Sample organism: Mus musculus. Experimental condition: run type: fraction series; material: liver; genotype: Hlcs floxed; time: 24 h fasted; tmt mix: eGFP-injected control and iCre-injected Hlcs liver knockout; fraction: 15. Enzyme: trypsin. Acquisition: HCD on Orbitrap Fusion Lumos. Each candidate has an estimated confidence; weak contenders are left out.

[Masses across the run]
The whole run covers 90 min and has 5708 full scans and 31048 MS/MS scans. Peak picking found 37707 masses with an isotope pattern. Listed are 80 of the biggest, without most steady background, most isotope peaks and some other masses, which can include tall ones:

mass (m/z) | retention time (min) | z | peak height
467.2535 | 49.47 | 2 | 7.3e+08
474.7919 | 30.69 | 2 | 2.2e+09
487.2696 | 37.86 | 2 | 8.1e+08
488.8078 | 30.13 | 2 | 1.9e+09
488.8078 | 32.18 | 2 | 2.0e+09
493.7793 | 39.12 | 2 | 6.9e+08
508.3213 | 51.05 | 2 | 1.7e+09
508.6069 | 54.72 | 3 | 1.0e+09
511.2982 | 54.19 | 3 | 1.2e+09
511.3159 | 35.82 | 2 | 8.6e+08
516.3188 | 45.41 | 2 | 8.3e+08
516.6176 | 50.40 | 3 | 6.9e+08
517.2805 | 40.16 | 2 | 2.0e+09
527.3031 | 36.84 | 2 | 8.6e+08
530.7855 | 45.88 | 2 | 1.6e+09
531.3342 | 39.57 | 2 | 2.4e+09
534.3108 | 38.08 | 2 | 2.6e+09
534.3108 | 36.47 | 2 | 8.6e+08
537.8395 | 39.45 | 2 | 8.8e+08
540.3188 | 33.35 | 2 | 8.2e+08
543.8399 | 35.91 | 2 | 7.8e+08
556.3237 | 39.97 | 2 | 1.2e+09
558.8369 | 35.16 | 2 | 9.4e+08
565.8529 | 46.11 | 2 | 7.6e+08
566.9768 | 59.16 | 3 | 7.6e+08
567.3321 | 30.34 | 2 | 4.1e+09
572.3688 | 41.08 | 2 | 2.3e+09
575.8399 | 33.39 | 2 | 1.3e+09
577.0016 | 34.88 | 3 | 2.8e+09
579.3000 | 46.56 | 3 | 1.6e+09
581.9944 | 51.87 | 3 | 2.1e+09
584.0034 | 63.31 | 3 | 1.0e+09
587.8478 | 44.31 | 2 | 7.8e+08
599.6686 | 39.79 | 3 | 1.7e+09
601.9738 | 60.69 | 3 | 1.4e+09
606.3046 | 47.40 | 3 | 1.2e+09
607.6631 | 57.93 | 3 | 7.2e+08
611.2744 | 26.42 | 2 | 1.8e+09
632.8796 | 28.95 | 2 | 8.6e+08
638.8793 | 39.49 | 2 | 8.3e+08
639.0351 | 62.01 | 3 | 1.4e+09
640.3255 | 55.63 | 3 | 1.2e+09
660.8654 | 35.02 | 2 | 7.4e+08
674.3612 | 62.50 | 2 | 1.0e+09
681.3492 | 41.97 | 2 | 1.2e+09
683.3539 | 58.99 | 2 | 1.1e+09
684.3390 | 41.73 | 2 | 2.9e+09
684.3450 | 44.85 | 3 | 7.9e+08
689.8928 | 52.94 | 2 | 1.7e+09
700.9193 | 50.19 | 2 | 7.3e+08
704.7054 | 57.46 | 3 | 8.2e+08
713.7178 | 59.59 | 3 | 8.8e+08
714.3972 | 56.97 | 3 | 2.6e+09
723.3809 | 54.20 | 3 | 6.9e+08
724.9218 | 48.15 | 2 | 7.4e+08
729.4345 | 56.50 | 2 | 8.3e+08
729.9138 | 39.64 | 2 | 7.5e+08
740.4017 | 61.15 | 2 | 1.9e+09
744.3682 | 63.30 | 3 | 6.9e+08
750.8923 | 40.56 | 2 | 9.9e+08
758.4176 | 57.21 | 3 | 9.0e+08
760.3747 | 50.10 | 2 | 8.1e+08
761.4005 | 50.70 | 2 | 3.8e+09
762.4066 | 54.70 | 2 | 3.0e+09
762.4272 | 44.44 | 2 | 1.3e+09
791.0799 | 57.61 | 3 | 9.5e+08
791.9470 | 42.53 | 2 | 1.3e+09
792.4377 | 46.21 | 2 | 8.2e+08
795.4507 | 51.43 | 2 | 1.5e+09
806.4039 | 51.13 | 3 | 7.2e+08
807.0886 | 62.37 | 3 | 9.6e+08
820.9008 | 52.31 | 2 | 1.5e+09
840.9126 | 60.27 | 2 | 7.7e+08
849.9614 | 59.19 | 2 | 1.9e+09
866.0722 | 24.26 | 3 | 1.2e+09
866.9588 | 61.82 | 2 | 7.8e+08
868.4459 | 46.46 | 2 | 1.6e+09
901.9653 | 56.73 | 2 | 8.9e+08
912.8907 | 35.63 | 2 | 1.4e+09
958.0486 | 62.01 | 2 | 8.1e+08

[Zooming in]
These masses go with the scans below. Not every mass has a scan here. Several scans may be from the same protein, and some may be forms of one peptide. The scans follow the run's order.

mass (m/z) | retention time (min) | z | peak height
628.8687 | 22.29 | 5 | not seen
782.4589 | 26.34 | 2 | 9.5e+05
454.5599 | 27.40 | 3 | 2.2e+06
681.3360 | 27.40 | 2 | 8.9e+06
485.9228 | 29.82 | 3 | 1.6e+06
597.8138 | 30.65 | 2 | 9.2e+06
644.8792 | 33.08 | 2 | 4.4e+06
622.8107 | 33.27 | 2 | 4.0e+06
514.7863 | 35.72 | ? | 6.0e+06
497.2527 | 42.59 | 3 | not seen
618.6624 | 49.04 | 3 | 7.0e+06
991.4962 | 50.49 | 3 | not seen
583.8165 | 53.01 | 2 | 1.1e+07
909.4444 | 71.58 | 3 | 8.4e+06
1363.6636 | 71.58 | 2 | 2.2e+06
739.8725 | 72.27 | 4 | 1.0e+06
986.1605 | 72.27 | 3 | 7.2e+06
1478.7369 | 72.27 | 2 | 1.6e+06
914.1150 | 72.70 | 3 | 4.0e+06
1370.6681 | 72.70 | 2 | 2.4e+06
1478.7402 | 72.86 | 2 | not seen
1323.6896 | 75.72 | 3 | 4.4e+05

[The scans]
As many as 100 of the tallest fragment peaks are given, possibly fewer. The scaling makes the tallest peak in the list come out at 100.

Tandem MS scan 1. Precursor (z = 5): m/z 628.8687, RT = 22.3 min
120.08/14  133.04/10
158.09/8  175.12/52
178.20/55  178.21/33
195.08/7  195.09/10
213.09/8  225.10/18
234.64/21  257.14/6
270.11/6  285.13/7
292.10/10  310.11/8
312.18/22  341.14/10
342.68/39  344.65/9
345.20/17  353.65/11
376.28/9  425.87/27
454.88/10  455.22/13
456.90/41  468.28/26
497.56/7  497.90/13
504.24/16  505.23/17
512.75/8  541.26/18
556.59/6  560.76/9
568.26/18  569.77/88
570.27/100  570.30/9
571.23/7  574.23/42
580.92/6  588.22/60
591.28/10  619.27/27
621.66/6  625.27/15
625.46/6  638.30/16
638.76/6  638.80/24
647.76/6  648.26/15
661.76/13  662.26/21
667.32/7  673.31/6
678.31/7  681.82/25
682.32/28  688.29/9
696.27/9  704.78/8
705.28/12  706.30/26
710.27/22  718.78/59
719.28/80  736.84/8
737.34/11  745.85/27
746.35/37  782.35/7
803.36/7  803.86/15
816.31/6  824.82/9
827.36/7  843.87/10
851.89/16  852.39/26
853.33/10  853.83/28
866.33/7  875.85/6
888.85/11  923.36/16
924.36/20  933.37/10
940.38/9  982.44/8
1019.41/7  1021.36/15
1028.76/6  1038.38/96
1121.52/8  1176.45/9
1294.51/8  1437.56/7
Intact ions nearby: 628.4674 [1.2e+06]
Interpreted peaks:
ion	m/z
imm F	120.08
imm C(cam)	133.04
y1-NH3+	158.09
y1+	175.12
HG internal	195.09
PD internal	213.09
SH internal	225.10
y3++	234.64
HF-CO internal	257.14
PDG internal	270.11
HF internal	285.13
GDH internal	310.11
y2+	312.18
PQD internal	341.14
y5++	342.68
b1+	345.20
y11+++	425.87
y12+++	454.88
y7-H2O++	455.22
y3+	468.28
y14+++	497.56
y14+++ 13C	497.90
y8-NH3++	504.24
b2+	505.23
y8++	512.75
y9++	541.26
y10-H2O++	560.76
y16+++	568.26
y10++	569.77
y10++ 13C	570.27
b8++	588.22
a3+	591.28
b3+	619.27
y11++	638.30
y11++ 13C	638.80
b9++	661.76
b9++ 13C	662.26
y5-NH3+	667.32
a4+	678.31
y12++	681.82
y12++ 13C	682.32
b4-H2O+	688.29
b4+	706.30
b10-NH3++	710.27
b10++	718.78
b10++ 13C	719.28
y14-H2O++	736.84
y14-NH3++	737.34
y14++	745.85
y14++ 13C	746.35
y6-NH3+	782.35
y15++	803.36
y15++ 13C	803.86
b12-NH3++	816.31
b12++	824.82
y16++	851.89
y16++ 13C	852.39
b13++	853.33
b13++ 13C	853.83
b5+	866.33
b14++	888.85
b6+	923.36
b6+ 13C	924.36
y18++	982.44
b7-NH3+	1021.36
b7+	1038.38
Proposed sequence: [TMT6plex]-DC[Carbamidomethyl]NSC[Carbamidomethyl]GDHFNPDGASHGGPQDTDRHR picked at isotope +2
Confidence in the match: 0.99
Source protein: Copper chaperone for superoxide dismutase (Ccs, Q9WU84)

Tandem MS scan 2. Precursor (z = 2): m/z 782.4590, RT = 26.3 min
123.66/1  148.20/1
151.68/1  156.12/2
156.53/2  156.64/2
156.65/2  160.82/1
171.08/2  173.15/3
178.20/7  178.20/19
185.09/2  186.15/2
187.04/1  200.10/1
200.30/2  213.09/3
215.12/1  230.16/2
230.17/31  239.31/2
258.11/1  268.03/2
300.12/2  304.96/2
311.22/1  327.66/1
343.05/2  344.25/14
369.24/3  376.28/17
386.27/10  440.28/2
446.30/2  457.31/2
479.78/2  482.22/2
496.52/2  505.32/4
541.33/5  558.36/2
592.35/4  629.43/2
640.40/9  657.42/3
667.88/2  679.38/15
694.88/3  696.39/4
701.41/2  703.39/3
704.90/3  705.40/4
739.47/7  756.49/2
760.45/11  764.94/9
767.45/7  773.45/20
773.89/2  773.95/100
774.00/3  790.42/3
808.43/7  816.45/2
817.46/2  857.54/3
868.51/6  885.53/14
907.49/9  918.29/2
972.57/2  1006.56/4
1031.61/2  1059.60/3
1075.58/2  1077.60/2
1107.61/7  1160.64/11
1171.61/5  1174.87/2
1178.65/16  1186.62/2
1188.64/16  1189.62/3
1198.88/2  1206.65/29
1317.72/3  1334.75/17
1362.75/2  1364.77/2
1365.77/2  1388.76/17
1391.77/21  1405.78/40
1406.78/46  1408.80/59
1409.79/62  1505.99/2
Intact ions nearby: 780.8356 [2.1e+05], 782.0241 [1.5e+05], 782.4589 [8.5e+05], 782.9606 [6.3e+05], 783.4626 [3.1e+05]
Interpreted peaks:
ion	m/z
intact tag	230.17
y1+	376.28
b1+	386.27
b2-NH3+	440.28
b2+	457.31
y2+	505.32
b3-NH3+	541.33
b3+	558.36
y3+	592.35
a4+	629.43
b4-NH3+	640.40
b4+	657.42
y4+	679.38
b5-NH3+	739.47
b5+	756.49
p-H2O++	773.45
p-NH3++	773.95
y5-H2O+	790.42
y5+	808.43
a6+	857.54
b6-NH3+	868.51
b6+	885.53
y6+	907.49
b7+	972.57
y7+	1006.56
a8+	1031.61
b8+	1059.60
y8+	1107.61
y9-H2O+	1160.64
b9-NH3+	1171.61
y9+	1178.65
b9+	1188.64
Proposed sequence: [TMT6plex]-RATVVESSEK[TMT6plex]
Confidence in the match: 0.99
Source protein: 14-3-3 protein gamma (Ywhag, P61982)

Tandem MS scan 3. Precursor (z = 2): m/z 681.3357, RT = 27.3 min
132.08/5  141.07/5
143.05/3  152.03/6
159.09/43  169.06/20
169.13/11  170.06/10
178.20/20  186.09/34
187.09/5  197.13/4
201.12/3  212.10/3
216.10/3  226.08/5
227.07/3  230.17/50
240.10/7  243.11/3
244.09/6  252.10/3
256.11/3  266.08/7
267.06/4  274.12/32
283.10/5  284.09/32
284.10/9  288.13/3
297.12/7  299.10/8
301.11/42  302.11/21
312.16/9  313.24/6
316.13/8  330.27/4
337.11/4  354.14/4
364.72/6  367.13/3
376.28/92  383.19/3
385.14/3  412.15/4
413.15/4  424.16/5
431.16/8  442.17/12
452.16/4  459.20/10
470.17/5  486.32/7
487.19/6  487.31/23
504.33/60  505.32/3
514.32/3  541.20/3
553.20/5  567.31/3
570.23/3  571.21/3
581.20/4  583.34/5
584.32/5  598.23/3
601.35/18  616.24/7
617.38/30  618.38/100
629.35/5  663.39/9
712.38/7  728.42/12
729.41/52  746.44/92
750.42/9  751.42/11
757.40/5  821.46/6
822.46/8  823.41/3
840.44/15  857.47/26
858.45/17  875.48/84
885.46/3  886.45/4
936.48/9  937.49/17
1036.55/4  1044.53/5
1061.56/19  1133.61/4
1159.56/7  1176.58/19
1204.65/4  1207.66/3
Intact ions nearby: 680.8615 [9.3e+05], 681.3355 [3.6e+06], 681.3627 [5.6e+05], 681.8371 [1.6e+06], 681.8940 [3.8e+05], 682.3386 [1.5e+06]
Interpreted peaks:
ion	m/z
imm W	159.09
b2-NH3+	169.06
b2+	186.09
intact tag	230.17
QN internal	243.11
QD internal	244.09
DW-CO internal	274.12
b3-H2O+	283.10
b3-NH3+	284.09
WE-CO internal	288.13
b3+	301.11
DW internal	302.11
WE internal	316.13
y1+	376.28
DWE-H2O internal	413.15
DWE internal	431.16
a4+	459.20
b4-NH3+	470.17
y2-H2O+	486.32
b4+	487.19
y2-NH3+	487.31
y2+	504.33
b5-H2O+	598.23
y3-NH3+	601.35
b5+	616.24
y3+	618.38
y4-H2O+	728.42
y4-NH3+	729.41
y4+	746.44
y5-H2O+	857.47
y5-NH3+	858.45
y5+	875.48
y6-NH3+	1044.53
y6+	1061.56
y7-NH3+	1159.56
y7+	1176.58
Proposed sequence: GQDWEQNQK[TMT6plex]
Confidence in the match: 0.99
Source protein: Deaminated glutathione amidase (Nit1, Q8VDK1)

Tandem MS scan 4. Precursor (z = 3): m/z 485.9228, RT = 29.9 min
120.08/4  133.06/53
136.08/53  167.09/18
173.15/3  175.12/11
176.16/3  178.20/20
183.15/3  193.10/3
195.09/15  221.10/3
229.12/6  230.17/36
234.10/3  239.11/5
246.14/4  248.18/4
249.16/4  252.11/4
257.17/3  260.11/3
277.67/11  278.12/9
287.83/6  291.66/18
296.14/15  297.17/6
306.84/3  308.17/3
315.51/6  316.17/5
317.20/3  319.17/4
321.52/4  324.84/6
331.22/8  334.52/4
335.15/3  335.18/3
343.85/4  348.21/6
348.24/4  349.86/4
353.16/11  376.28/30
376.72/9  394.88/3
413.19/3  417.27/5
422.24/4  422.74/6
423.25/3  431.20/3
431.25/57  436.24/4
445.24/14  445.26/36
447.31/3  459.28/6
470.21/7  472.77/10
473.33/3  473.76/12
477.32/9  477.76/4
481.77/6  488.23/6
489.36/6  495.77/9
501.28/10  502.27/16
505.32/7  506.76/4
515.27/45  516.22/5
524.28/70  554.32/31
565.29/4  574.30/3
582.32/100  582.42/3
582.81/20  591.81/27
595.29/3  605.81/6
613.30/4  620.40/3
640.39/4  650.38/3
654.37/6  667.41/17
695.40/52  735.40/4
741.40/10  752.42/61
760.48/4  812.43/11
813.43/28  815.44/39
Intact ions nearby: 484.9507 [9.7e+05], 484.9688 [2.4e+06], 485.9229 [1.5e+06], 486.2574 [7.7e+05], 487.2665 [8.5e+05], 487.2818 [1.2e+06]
Interpreted peaks:
ion	m/z
y1+	133.06
imm Y	136.08
GH-CO internal	167.09
GH internal	195.09
HT-H2O internal	221.10
y2-NH3+	229.12
intact tag	230.17
HT internal	239.11
y2+	246.14
NH internal	252.11
GHT-H2O internal	278.12
b3++	291.66
GHT internal	296.14
HIG internal	308.17
b1+	331.22
b4++	348.21
GHTG internal	353.16
b5++	376.72
a2+	417.27
b6-H2O++	436.24
b6++	445.24
b2+	445.26
b7++	495.77
b8-H2O++	515.27
b8++	524.28
a3+	554.32
b3-NH3+	565.29
b3+	582.32
b9++	605.81
a4+	667.41
b4+	695.40
b5-NH3+	735.40
b5+	752.42
Proposed sequence: [TMT6plex]-TNHIGHTGYLN
Confidence in the match: 0.99
Source protein: Small ribosomal subunit protein RACK1 (Rack1, P68040)

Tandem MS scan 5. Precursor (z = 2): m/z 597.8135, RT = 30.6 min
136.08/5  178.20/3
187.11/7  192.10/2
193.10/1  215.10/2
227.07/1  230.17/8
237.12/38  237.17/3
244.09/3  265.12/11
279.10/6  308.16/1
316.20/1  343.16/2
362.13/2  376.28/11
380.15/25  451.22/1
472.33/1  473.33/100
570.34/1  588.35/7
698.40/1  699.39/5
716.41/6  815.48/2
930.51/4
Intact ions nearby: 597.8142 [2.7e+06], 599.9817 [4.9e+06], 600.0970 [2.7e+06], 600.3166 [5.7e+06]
Interpreted peaks:
ion	m/z
imm Y	136.08
DV-CO internal	187.11
DV internal	215.10
intact tag	230.17
a2+	237.12
QD internal	244.09
b2+	265.12
YD internal	279.10
DVQ internal	343.16
b3-H2O+	362.13
y1+	376.28
b3+	380.15
y2+	473.33
y3-H2O+	570.34
y3+	588.35
y4-H2O+	698.40
y4-NH3+	699.39
y4+	716.41
y5+	815.48
y6+	930.51
Proposed sequence: TYDVQDPK[TMT6plex]
Confidence in the match: 0.99
Source protein: Protein odr-4 homolog (Odr4, Q4PJX1)

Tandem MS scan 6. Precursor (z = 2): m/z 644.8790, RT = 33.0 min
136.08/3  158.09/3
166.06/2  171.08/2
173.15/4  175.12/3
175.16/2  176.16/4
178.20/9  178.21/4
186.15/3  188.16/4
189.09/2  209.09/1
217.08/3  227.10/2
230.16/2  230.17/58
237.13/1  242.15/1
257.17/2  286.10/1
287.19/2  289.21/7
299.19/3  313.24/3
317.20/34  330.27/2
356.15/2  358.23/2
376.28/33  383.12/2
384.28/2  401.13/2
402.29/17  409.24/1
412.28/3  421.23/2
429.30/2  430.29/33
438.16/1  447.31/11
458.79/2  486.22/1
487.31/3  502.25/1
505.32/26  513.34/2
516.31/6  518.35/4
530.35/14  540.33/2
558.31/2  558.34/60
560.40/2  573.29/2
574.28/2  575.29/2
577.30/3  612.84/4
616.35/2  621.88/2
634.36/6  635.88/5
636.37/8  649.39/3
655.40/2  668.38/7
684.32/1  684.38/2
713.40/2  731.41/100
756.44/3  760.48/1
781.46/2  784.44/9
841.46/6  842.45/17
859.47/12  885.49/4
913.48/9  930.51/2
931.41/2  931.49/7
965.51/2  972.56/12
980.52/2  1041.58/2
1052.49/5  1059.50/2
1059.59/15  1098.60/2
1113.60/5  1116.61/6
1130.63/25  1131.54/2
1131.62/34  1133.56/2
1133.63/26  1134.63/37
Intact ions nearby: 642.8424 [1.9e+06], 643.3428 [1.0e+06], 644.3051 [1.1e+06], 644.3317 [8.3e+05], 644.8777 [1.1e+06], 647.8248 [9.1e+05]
Interpreted peaks:
ion	m/z
PE-H2O internal	209.09
PE internal	227.10
intact tag	230.17
IQ internal	242.15
a1+	289.21
b1+	317.20
PEE internal	356.15
y1+	376.28
a2+	402.29
b2-H2O+	412.28
y5-H2O++	421.23
b2+	430.29
y2-H2O+	487.31
y2+	505.32
a3+	530.35
b3-H2O+	540.33
b3+	558.34
y3-H2O+	616.35
y3+	634.36
p-H2O++	635.88
p-NH3++	636.37
b4+	655.40
y4-H2O+	713.40
y4+	731.41
a5+	756.44
b5+	784.44
y5-H2O+	841.46
y5-NH3+	842.45
y5+	859.47
a6+	885.49
b6+	913.48
y6+	972.56
Proposed sequence: [TMT6plex]-SIQPEEK[TMT6plex]
Confidence in the match: 0.99
Source protein: L-aminoadipate-semialdehyde dehydrogenase-phosphopantetheinyl transferase (Aasdhppt, Q9CQF6)

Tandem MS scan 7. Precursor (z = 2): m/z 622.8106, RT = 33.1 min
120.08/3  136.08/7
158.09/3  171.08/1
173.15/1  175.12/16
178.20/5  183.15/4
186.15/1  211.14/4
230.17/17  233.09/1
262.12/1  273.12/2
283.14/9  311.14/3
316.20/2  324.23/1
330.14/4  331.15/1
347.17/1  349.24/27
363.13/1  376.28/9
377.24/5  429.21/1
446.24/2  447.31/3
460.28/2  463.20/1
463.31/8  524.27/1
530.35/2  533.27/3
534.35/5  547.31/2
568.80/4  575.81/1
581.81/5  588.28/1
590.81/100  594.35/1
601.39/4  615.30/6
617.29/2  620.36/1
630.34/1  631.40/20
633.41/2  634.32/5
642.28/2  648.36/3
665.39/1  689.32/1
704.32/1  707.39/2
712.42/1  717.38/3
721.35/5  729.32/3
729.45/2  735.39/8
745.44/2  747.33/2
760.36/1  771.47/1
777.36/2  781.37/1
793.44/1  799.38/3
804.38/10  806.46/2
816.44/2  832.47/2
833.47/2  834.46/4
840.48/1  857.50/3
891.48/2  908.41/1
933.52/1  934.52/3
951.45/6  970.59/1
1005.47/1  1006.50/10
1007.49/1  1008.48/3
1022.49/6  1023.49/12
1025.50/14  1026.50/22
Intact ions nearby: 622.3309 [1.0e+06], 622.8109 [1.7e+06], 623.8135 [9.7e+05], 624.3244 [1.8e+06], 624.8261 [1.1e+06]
Interpreted peaks:
ion	m/z
imm F	120.08
y1-NH3+	158.09
y1+	175.12
intact tag	230.17
y2-NH3+	273.12
y3-NH3+	330.14
y3+	347.17
a1+	349.24
b1+	377.24
y4-NH3+	429.21
y4+	446.24
b2-CH4SO+	460.28
b2+	524.27
y5+	533.27
b3-CH4SO+	547.31
p-CH4SO++	590.81
y6-NH3+	617.29
y6+	634.32
b4-CH4SO+	648.36
y7-NH3+	704.32
y7+	721.35
b5-CH4SO+	735.39
b5-H2O+	781.37
b5+	799.38
y8-CH4SO+	804.38
b6-CH4SO+	834.46
b7-CH4SO+	891.48
b8-CH4SO+	1006.50
Proposed sequence: [TMT6plex]-FM[Oxidation]STSVGDR
Confidence in the match: 0.99
Source protein: Immunoglobulin kappa chain variable 6-17 (Igkv6-17, P01633)

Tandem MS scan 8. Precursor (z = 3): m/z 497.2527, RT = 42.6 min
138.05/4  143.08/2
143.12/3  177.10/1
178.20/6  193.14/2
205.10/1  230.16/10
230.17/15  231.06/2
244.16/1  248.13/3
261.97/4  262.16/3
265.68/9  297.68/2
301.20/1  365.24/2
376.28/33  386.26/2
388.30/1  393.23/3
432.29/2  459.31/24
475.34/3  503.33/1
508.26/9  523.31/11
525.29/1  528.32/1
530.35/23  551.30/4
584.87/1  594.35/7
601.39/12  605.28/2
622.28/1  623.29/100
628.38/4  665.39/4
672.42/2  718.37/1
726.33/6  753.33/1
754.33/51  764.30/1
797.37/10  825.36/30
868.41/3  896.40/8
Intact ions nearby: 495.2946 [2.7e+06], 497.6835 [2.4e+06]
Interpreted peaks:
ion	m/z
AA internal	143.08
y2-CH4SO++	230.16
intact tag	230.17
DD internal	231.06
y2++	262.16
y3-CH4SO++	265.68
y3++	297.68
a1+	365.24
y1+	376.28
b1+	393.23
y2-CH4SO+	459.31
b2+	508.26
y2+	523.31
y3-CH4SO+	530.35
y3+	594.35
y4-CH4SO+	601.39
b3-H2O+	605.28
b3+	623.29
y4+	665.39
y5-CH4SO+	672.42
a4+	726.33
b4+	754.33
a5+	797.37
b5+	825.36
a6+	868.41
b6+	896.40
Proposed sequence: [TMT6plex]-YDDMAAAM[Oxidation]K[TMT6plex]
Confidence in the match: 0.99
Source protein: 14-3-3 protein gamma (Ywhag, P61982) (or a close relative)

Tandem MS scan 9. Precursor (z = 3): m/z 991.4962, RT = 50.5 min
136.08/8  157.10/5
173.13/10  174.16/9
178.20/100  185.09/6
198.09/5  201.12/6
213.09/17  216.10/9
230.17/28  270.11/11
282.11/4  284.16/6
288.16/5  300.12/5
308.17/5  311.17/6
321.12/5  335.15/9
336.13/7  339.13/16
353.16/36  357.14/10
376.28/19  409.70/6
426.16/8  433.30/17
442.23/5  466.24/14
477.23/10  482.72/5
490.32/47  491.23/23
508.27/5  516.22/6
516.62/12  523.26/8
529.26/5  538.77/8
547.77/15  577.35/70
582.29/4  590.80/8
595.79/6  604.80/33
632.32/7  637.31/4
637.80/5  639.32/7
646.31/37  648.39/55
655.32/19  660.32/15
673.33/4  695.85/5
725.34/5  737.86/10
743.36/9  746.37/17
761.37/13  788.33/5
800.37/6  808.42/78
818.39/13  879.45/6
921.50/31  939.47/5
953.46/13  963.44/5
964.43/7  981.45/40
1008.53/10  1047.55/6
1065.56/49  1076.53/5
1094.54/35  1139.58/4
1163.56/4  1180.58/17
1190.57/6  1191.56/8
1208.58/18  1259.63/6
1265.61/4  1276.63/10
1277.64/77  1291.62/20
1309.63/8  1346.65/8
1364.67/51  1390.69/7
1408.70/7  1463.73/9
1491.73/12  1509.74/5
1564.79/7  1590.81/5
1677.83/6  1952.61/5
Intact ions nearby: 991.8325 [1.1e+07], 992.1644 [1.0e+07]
Interpreted peaks:
ion	m/z
imm Y	136.08
SP-CO internal	157.10
TV-CO internal	173.13
SP internal	185.09
b2-H2O+	198.09
TV internal	201.12
PD internal	213.09
b2+	216.10
intact tag	230.17
PDG internal	270.11
SPD-H2O internal	282.11
VSP internal	284.16
TVS internal	288.16
SPD internal	300.12
HIG internal	308.17
b3-H2O+	335.15
b3-NH3+	336.13
b3+	353.16
SPDG internal	357.14
y1+	376.28
b8++	409.70
y2+	433.30
b4+	466.24
b9-NH3++	482.72
y3+	490.32
b9++	491.23
b5+	523.26
b10-H2O++	538.77
b10++	547.77
y4+	577.35
y10-NH3++	582.29
y10++	590.80
b11-H2O++	595.79
b11++	604.80
a6+	632.32
y11++	639.32
b12-H2O++	646.31
y5+	648.39
b12++	655.32
b6+	660.32
b13-H2O++	695.85
b7-H2O+	743.36
b14-H2O++	746.37
b7+	761.37
b8-H2O+	800.37
y6+	808.42
b8+	818.39
y7+	921.50
a9+	953.46
b9-H2O+	963.44
b9-NH3+	964.43
b9+	981.45
y8+	1008.53
y9-H2O+	1047.55
y9+	1065.56
b10-H2O+	1076.53
b10+	1094.54
y10-NH3+	1163.56
y10+	1180.58
b11-H2O+	1190.57
b11-NH3+	1191.56
b11+	1208.58
y11-H2O+	1259.63
y11+	1277.64
b12-H2O+	1291.62
b12+	1309.63
y12-H2O+	1346.65
y12+	1364.67
b13-H2O+	1390.69
b13+	1408.70
y13+	1463.73
b14-H2O+	1491.73
b14+	1509.74
y14+	1564.79
b15-H2O+	1590.81
b16-H2O+	1677.83
Proposed sequence: TNHIGHTGYLNTVTVSPDGSLC[Carbamidomethyl]ASGGK[TMT6plex]
Confidence in the match: 0.99
Source protein: Small ribosomal subunit protein RACK1 (Rack1, P68040)

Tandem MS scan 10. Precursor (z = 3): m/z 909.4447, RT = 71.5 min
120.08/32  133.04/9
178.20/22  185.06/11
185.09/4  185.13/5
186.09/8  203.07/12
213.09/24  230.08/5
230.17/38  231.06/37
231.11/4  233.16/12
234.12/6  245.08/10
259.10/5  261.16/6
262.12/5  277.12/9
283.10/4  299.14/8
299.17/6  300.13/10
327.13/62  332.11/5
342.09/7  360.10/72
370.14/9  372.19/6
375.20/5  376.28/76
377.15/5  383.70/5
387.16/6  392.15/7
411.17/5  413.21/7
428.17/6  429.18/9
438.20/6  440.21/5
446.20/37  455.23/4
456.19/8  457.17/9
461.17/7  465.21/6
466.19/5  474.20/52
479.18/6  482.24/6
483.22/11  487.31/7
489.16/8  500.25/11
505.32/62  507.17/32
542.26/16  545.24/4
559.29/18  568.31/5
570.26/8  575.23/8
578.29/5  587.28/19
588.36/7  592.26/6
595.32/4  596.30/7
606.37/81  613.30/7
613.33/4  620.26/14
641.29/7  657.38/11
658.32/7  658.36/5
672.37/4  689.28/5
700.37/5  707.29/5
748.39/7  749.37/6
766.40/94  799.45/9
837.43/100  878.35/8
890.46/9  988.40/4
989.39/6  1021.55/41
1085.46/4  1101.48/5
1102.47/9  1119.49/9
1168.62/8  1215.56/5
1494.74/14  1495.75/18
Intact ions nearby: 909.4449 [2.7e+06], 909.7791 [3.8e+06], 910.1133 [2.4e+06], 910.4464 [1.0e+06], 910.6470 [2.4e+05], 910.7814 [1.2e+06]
Interpreted peaks:
ion	m/z
imm F	120.08
imm C(cam)	133.04
PD-CO internal	185.09
IA internal	185.13
GQ internal	186.09
a2+	203.07
PD internal	213.09
DN internal	230.08
intact tag	230.17
b2+	231.06
FL-CO internal	233.16
NF-CO internal	234.12
DE internal	245.08
SNG internal	259.10
FL internal	261.16
NF internal	262.12
EF internal	277.12
GQL internal	299.17
NGQ internal	300.13
PDN internal	327.13
a3+	332.11
b3-H2O+	342.09
b3+	360.10
LSNG internal	372.19
NFI internal	375.20
y1+	376.28
DNF internal	377.15
y4++	383.70
SNGQ internal	387.16
DEF internal	392.15
NGQL internal	413.21
LPDN internal	440.21
PDNF internal	474.20
a4+	479.18
y2-H2O+	487.31
b4-H2O+	489.16
y2+	505.32
b4+	507.17
PDNFI internal	587.28
y3-H2O+	588.36
a5+	592.26
y3+	606.37
b5+	620.26
PDNFIA internal	658.32
b6-H2O+	689.28
b6+	707.29
y4-H2O+	748.39
y4-NH3+	749.37
y4+	766.40
y5+	837.43
b8+	878.35
y6-H2O+	890.46
b9-H2O+	988.40
b9-NH3+	989.39
y7+	1021.55
b10-H2O+	1101.48
b10-NH3+	1102.47
b10+	1119.49
y8+	1168.62
b11-NH3+	1215.56
y11+	1494.74
y11+ 13C	1495.75
Proposed sequence: DDEFLSNGQLLPDNFIAAC[Carbamidomethyl]TEK[TMT6plex]
Confidence in the match: 0.99
Source protein: S-formylglutathione hydrolase (Esd, Q9R0P3)

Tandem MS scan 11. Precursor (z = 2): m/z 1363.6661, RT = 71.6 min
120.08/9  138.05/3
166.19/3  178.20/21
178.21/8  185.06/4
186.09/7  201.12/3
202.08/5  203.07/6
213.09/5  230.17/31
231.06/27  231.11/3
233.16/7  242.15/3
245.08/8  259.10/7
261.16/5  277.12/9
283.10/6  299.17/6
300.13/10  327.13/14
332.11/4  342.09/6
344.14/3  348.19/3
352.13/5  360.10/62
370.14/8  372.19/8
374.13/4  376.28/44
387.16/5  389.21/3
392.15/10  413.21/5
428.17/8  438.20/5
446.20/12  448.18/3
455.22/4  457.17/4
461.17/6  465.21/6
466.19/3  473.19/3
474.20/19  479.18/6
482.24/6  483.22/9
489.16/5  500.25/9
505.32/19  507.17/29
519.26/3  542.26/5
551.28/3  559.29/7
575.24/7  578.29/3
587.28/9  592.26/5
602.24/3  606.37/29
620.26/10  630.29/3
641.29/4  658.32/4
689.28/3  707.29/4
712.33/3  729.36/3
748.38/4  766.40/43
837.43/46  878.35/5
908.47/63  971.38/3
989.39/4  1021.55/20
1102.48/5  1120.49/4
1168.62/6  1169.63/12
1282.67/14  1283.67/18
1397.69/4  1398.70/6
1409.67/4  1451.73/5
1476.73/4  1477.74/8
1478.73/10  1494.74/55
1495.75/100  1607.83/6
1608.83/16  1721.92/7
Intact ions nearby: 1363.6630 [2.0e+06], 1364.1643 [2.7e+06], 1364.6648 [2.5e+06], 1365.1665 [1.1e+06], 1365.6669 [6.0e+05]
The same neutral mass as scan 10, at another charge and at about the same time. Shared peaks include scan 10's y1+, y2+, y3+, y4+, y5+, y7+, y8+ and y11+.
Interpreted peaks:
ion	m/z
imm F	120.08
GQ internal	186.09
LS internal	201.12
SN internal	202.08
a2+	203.07
PD internal	213.09
intact tag	230.17
b2+	231.06
FL-CO internal	233.16
QL internal	242.15
DE internal	245.08
SNG internal	259.10
FL internal	261.16
EF internal	277.12
GQL internal	299.17
NGQ internal	300.13
PDN internal	327.13
a3+	332.11
b3-H2O+	342.09
FLS internal	348.19
b3+	360.10
LSNG internal	372.19
DEF-H2O internal	374.13
y1+	376.28
SNGQ internal	387.16
DEF internal	392.15
NGQL internal	413.21
PDNF internal	474.20
a4+	479.18
b4-H2O+	489.16
y2+	505.32
b4+	507.17
PDNFI internal	587.28
a5+	592.26
b5-H2O+	602.24
y3+	606.37
b5+	620.26
PDNFIA internal	658.32
b6-H2O+	689.28
b6+	707.29
y4-H2O+	748.38
y4+	766.40
y5+	837.43
b8+	878.35
y6+	908.47
b9-NH3+	989.39
y7+	1021.55
b10-NH3+	1102.48
y8+	1168.62
y9+	1282.67
y9+ 13C	1283.67
y10+	1397.69
y10+ 13C	1398.70
y11-H2O+	1476.73
y11+	1494.74
y11+ 13C	1495.75
y12+	1607.83
Proposed sequence: DDEFLSNGQLLPDNFIAAC[Carbamidomethyl]TEK[TMT6plex]
Confidence in the match: 0.99
Source protein: S-formylglutathione hydrolase (Esd, Q9R0P3)

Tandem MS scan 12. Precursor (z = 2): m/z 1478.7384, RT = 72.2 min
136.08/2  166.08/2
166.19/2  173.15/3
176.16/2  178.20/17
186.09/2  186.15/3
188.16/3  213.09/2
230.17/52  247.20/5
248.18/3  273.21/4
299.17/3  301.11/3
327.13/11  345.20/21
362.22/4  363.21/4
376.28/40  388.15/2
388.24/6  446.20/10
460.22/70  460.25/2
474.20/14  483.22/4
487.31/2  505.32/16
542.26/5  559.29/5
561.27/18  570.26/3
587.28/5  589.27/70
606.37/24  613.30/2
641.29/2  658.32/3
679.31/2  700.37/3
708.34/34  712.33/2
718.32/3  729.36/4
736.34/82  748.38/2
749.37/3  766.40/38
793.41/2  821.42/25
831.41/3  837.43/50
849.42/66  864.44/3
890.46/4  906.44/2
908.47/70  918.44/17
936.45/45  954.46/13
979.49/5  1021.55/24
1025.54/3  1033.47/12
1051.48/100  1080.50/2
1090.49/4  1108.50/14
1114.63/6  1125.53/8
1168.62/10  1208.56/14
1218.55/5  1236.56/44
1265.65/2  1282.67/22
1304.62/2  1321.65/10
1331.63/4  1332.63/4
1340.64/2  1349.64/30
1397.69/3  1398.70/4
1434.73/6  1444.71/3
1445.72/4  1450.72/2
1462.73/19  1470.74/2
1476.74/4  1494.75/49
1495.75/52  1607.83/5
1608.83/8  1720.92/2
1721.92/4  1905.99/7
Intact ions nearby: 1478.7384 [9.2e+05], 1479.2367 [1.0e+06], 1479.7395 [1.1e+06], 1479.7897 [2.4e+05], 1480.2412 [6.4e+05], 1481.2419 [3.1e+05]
Against scan 11, this peptide measures about 230.14 Da heavier. Recurring here: scan 11's y5+, y6+, y7+, y8+, y9+, y10+, y11+ and y12+. Moved by the same mass: scan 11's b8+ to 1108.50.
Interpreted peaks:
ion	m/z
GQ internal	186.09
PD internal	213.09
intact tag	230.17
GQL internal	299.17
N[Deamidated]GQ internal	301.11
PDN internal	327.13
b1+	345.20
y1+	376.28
SN[Deamidated]GQ internal	388.15
b2+	460.22
PDNF internal	474.20
y2-H2O+	487.31
y2+	505.32
a3+	561.27
PDNFI internal	587.28
b3+	589.27
y3+	606.37
PDNFIA internal	658.32
a4+	708.34
b4-H2O+	718.32
b4+	736.34
y4-H2O+	748.38
y4-NH3+	749.37
y4+	766.40
a5+	821.42
b5-H2O+	831.41
y5+	837.43
b5+	849.42
y6-H2O+	890.46
y6+	908.47
b6-H2O+	918.44
b6+	936.45
y7+	1021.55
b7-H2O+	1033.47
b7+	1051.48
a8+	1080.50
b8-H2O+	1090.49
b8+	1108.50
y8+	1168.62
a9+	1208.56
b9-H2O+	1218.55
b9+	1236.56
y9-NH3+	1265.65
y9+	1282.67
a10+	1321.65
b10-H2O+	1331.63
b10-H2O+ 13C	1332.63
b10+	1349.64
y10+	1397.69
y10+ 13C	1398.70
a11+	1434.73
b11-H2O+	1444.71
b11-H2O+ 13C	1445.72
b11+	1462.73
y11-H2O+	1476.74
y11+	1494.75
y11+ 13C	1495.75
y12+	1607.83
y12+ 13C	1608.83
y13+	1720.92
y13+ 13C	1721.92
y15+	1905.99
Proposed sequence: [TMT6plex]-DDEFLSN[Deamidated]GQLLPDNFIAAC[Carbamidomethyl]TEK[TMT6plex]
Confidence in the match: 0.99
Source protein: S-formylglutathione hydrolase (Esd, Q9R0P3)

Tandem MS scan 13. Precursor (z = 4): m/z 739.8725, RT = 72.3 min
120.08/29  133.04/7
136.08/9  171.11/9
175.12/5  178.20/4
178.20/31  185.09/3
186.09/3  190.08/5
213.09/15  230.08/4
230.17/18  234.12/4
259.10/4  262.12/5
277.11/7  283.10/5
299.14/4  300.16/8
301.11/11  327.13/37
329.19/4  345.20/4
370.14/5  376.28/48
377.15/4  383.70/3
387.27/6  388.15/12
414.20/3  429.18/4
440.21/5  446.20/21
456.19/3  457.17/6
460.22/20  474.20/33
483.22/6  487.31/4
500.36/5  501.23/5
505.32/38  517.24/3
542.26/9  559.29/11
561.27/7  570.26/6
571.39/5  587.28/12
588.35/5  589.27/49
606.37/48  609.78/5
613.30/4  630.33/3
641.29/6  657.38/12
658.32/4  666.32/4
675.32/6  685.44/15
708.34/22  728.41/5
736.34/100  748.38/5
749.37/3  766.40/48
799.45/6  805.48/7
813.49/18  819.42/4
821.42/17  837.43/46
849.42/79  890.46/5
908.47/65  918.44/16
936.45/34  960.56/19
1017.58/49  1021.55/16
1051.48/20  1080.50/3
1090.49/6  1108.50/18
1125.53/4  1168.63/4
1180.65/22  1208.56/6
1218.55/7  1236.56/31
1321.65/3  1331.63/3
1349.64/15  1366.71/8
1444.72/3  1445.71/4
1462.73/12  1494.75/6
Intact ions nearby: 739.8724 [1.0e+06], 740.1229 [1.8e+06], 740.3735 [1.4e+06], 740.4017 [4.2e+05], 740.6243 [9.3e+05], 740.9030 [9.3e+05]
The same neutral mass as scan 12, at another charge and at about the same time. Recurring here: that scan's y2+, y3+, y4+, y5+, y6+, y7+, y8+ and y11+.
Interpreted peaks:
ion	m/z
imm F	120.08
imm C(cam)	133.04
PD-CO internal	185.09
GQ internal	186.09
PD internal	213.09
DN internal	230.08
intact tag	230.17
NF-CO internal	234.12
NF internal	262.12
N[Deamidated]GQ internal	301.11
PDN internal	327.13
b1+	345.20
y1+	376.28
DNF internal	377.15
y4++	383.70
SN[Deamidated]GQ internal	388.15
N[Deamidated]GQL internal	414.20
LPDN internal	440.21
b2+	460.22
PDNF internal	474.20
y2-H2O+	487.31
y2+	505.32
a3+	561.27
PDNFI internal	587.28
y3-H2O+	588.35
b3+	589.27
y3+	606.37
PDNFIA internal	658.32
a4+	708.34
b4+	736.34
y4-H2O+	748.38
y4-NH3+	749.37
y4+	766.40
y5-H2O+	819.42
a5+	821.42
y5+	837.43
b5+	849.42
y6-H2O+	890.46
y6+	908.47
b6-H2O+	918.44
b6+	936.45
y7+	1021.55
b7+	1051.48
a8+	1080.50
b8-H2O+	1090.49
b8+	1108.50
y8+	1168.63
a9+	1208.56
b9-H2O+	1218.55
b9+	1236.56
a10+	1321.65
b10-H2O+	1331.63
b10+	1349.64
b11-H2O+	1444.72
b11-NH3+	1445.71
b11+	1462.73
y11+	1494.75
Proposed sequence: [TMT6plex]-DDEFLSN[Deamidated]GQLLPDNFIAAC[Carbamidomethyl]TEK[TMT6plex]
Confidence in the match: 0.99
Source protein: S-formylglutathione hydrolase (Esd, Q9R0P3)

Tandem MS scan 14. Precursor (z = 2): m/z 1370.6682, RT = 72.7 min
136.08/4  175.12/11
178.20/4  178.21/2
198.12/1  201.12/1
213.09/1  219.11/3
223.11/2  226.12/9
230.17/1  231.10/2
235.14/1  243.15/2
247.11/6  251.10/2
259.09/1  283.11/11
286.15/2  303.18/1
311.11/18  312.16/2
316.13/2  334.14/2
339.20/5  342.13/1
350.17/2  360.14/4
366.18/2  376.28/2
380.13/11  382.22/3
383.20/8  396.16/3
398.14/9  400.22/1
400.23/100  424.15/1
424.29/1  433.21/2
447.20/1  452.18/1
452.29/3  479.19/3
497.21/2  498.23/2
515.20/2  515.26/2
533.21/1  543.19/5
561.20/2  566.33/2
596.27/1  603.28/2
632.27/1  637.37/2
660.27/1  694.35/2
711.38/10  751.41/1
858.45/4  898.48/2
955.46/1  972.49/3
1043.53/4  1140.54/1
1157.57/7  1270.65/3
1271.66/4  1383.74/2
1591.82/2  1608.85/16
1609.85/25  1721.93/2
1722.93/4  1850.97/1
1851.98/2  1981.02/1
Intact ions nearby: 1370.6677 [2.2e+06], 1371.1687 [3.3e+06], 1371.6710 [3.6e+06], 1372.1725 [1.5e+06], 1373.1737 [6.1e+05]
Interpreted peaks:
ion	m/z
imm Y	136.08
y1+	175.12
PQ-CO internal	198.12
VT internal	201.12
DP internal	213.09
YS-CO internal	223.11
PQ internal	226.12
TE internal	231.10
b2-CH4SO+	247.11
YS internal	251.10
EE internal	259.09
a2+	283.11
y2-NH3+	286.15
y2+	303.18
b2+	311.11
PVD internal	312.16
b3-CH4SO+	334.14
LPQ internal	339.20
TEE-H2O internal	342.13
SYV internal	350.17
TEE internal	360.14
b3-H2O+	380.13
y3-H2O+	382.22
y3-NH3+	383.20
b3+	398.14
y3+	400.23
NANF internal	447.20
LPQL internal	452.29
b4-CH4SO+	497.21
y4-NH3+	498.23
y4+	515.26
a4+	533.21
b4-H2O+	543.19
b4+	561.20
PQLIN internal	566.33
b5-CH4SO+	596.27
a5+	632.27
PQLINA internal	637.37
b5+	660.27
y6-NH3+	694.35
y6+	711.38
y7+	858.45
y8-NH3+	955.46
y8+	972.49
y9+	1043.53
y10-NH3+	1140.54
y10+	1157.57
y11+	1270.65
y11+ 13C	1271.66
y12+	1383.74
y14-NH3+	1591.82
y14+	1608.85
y14+ 13C	1609.85
y15+	1721.93
y16+	1850.97
y16+ 13C	1851.98
Proposed sequence: M[Oxidation]YSYVTEELPQLINANFPVDPQR
Confidence in the match: 0.99
Source protein: S-formylglutathione hydrolase (Esd, Q9R0P3)

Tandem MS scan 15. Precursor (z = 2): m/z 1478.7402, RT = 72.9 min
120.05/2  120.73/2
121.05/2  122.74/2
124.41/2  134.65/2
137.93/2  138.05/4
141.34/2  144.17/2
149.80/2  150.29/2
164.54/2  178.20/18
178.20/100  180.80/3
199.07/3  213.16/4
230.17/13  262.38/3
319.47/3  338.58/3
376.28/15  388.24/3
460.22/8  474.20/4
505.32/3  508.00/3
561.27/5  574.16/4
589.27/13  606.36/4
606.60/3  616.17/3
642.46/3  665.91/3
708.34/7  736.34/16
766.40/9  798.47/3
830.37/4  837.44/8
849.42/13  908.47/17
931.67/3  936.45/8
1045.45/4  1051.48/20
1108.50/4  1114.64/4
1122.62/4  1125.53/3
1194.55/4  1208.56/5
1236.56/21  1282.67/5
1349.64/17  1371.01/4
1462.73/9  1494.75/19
The same precursor as scan 12. Shared peaks include that scan's y1+, y2+, y3+, y4+, y5+, y6+, y9+ and y11+.
Interpreted peaks:
ion	m/z
intact tag	230.17
y1+	376.28
b2+	460.22
PDNF internal	474.20
y2+	505.32
a3+	561.27
b3+	589.27
y3+	606.36
a4+	708.34
b4+	736.34
y4+	766.40
y5+	837.44
b5+	849.42
y6+	908.47
b6+	936.45
b7+	1051.48
b8+	1108.50
a9+	1208.56
b9+	1236.56
y9+	1282.67
b10+	1349.64
b11+	1462.73
y11+	1494.75
Proposed sequence: [TMT6plex]-DDEFLSN[Deamidated]GQLLPDNFIAAC[Carbamidomethyl]TEK[TMT6plex]
Confidence in the match: 0.99
Source protein: S-formylglutathione hydrolase (Esd, Q9R0P3)

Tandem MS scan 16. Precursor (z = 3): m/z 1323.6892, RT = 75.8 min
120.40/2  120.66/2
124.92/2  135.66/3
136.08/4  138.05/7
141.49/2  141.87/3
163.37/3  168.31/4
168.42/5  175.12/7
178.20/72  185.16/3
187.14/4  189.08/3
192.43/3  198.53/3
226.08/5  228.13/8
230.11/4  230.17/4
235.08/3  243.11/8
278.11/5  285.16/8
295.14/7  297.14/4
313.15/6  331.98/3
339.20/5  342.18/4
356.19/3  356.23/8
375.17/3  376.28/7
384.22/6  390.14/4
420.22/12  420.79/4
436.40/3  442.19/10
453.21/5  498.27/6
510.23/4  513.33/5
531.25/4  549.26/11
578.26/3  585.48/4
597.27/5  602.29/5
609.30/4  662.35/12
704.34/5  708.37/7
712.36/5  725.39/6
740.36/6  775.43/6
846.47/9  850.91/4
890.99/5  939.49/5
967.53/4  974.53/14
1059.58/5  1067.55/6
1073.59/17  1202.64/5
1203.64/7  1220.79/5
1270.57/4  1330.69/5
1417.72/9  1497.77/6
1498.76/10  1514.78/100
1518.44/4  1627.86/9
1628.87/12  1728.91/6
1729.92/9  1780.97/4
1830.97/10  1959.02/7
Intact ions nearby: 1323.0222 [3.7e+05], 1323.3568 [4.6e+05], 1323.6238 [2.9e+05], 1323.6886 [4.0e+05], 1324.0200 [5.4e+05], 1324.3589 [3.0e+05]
Interpreted peaks:
ion	m/z
y1+	175.12
intact tag	230.17
PSQ-H2O internal	295.14
PSQ internal	313.15
VQN internal	342.18
QM[Oxidation]V internal	375.17
NQM[Oxidation] internal	390.14
y4+	420.22
PSQE internal	442.19
y5-H2O+	531.25
y5+	549.26
y6+	662.35
y7+	775.43
y8+	846.47
y9+	974.53
y10+	1073.59
y11+	1202.64
y11+ 13C	1203.64
y12+	1330.69
y13+	1417.72
y14+	1514.78
y15+	1627.86
y15+ 13C	1628.87
y16+	1728.91
y16+ 13C	1729.92
Proposed sequence: [TMT6plex]-GVQNVDVQLENQM[Oxidation]VLVQTTLPSQEVQALLESTGR
Confidence in the match: 0.90
Source protein: Copper chaperone for superoxide dismutase (Ccs, Q9WU84)

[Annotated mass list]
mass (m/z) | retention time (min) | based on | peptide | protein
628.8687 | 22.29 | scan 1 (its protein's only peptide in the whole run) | [TMT6plex]-DC[Carbamidomethyl]NSC[Carbamidomethyl]GDHFNPDGASHGGPQDTDRHR picked at isotope +2 | Ccs (rests on one peptide)
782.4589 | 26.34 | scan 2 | [TMT6plex]-RATVVESSEK[TMT6plex] | Ywhag
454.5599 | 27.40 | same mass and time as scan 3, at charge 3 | GQDWEQNQK[TMT6plex] | Nit1
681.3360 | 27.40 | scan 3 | GQDWEQNQK[TMT6plex] | Nit1
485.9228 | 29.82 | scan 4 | [TMT6plex]-TNHIGHTGYLN | Rack1
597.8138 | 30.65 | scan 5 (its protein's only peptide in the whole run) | TYDVQDPK[TMT6plex] | Odr4 (rests on one peptide)
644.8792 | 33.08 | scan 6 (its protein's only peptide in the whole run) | [TMT6plex]-SIQPEEK[TMT6plex] | Aasdhppt (rests on one peptide)
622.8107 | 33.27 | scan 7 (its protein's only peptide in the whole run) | [TMT6plex]-FM[Oxidation]STSVGDR | Igkv6-17 (rests on one peptide)
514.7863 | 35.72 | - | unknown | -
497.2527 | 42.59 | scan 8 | [TMT6plex]-YDDMAAAM[Oxidation]K[TMT6plex] | Ywhag (or a close relative)
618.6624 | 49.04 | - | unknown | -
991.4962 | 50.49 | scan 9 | TNHIGHTGYLNTVTVSPDGSLC[Carbamidomethyl]ASGGK[TMT6plex] | Rack1
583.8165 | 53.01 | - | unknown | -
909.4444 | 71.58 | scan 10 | DDEFLSNGQLLPDNFIAAC[Carbamidomethyl]TEK[TMT6plex] | Esd
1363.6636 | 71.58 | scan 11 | DDEFLSNGQLLPDNFIAAC[Carbamidomethyl]TEK[TMT6plex] | Esd
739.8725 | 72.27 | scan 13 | [TMT6plex]-DDEFLSN[Deamidated]GQLLPDNFIAAC[Carbamidomethyl]TEK[TMT6plex] | Esd
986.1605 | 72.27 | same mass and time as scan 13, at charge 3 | [TMT6plex]-DDEFLSN[Deamidated]GQLLPDNFIAAC[Carbamidomethyl]TEK[TMT6plex] | Esd
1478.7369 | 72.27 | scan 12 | [TMT6plex]-DDEFLSN[Deamidated]GQLLPDNFIAAC[Carbamidomethyl]TEK[TMT6plex] | Esd
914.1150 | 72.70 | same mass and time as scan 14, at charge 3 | M[Oxidation]YSYVTEELPQLINANFPVDPQR | Esd
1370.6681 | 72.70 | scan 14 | M[Oxidation]YSYVTEELPQLINANFPVDPQR | Esd
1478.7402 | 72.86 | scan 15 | [TMT6plex]-DDEFLSN[Deamidated]GQLLPDNFIAAC[Carbamidomethyl]TEK[TMT6plex] | Esd
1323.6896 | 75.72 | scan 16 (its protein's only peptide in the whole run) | [TMT6plex]-GVQNVDVQLENQM[Oxidation]VLVQTTLPSQEVQALLESTGR | Ccs (rests on one peptide)

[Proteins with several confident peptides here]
- Scans 1 and 16: 2 peptides of Copper chaperone for superoxide dismutase (Ccs, Q9WU84). These scans cover residues 38-71 and 140-165 of its 274 residues.
- Scans 2 and 8: 2 peptides of 14-3-3 protein gamma (Ywhag, P61982). These scans cover residues 20-28 and 143-152 of its 247 residues. 1 of the peptides could also come from a close relative.
- Scans 4 and 9: 2 peptides of Small ribosomal subunit protein RACK1 (Rack1, P68040). These scans cover residues 186-212 of its 317 residues.
- Scans 10, 11, 12, 13, 14 and 15: 2 peptides of S-formylglutathione hydrolase (Esd, Q9R0P3). These scans cover residues 120-142 and 225-246 of its 282 residues.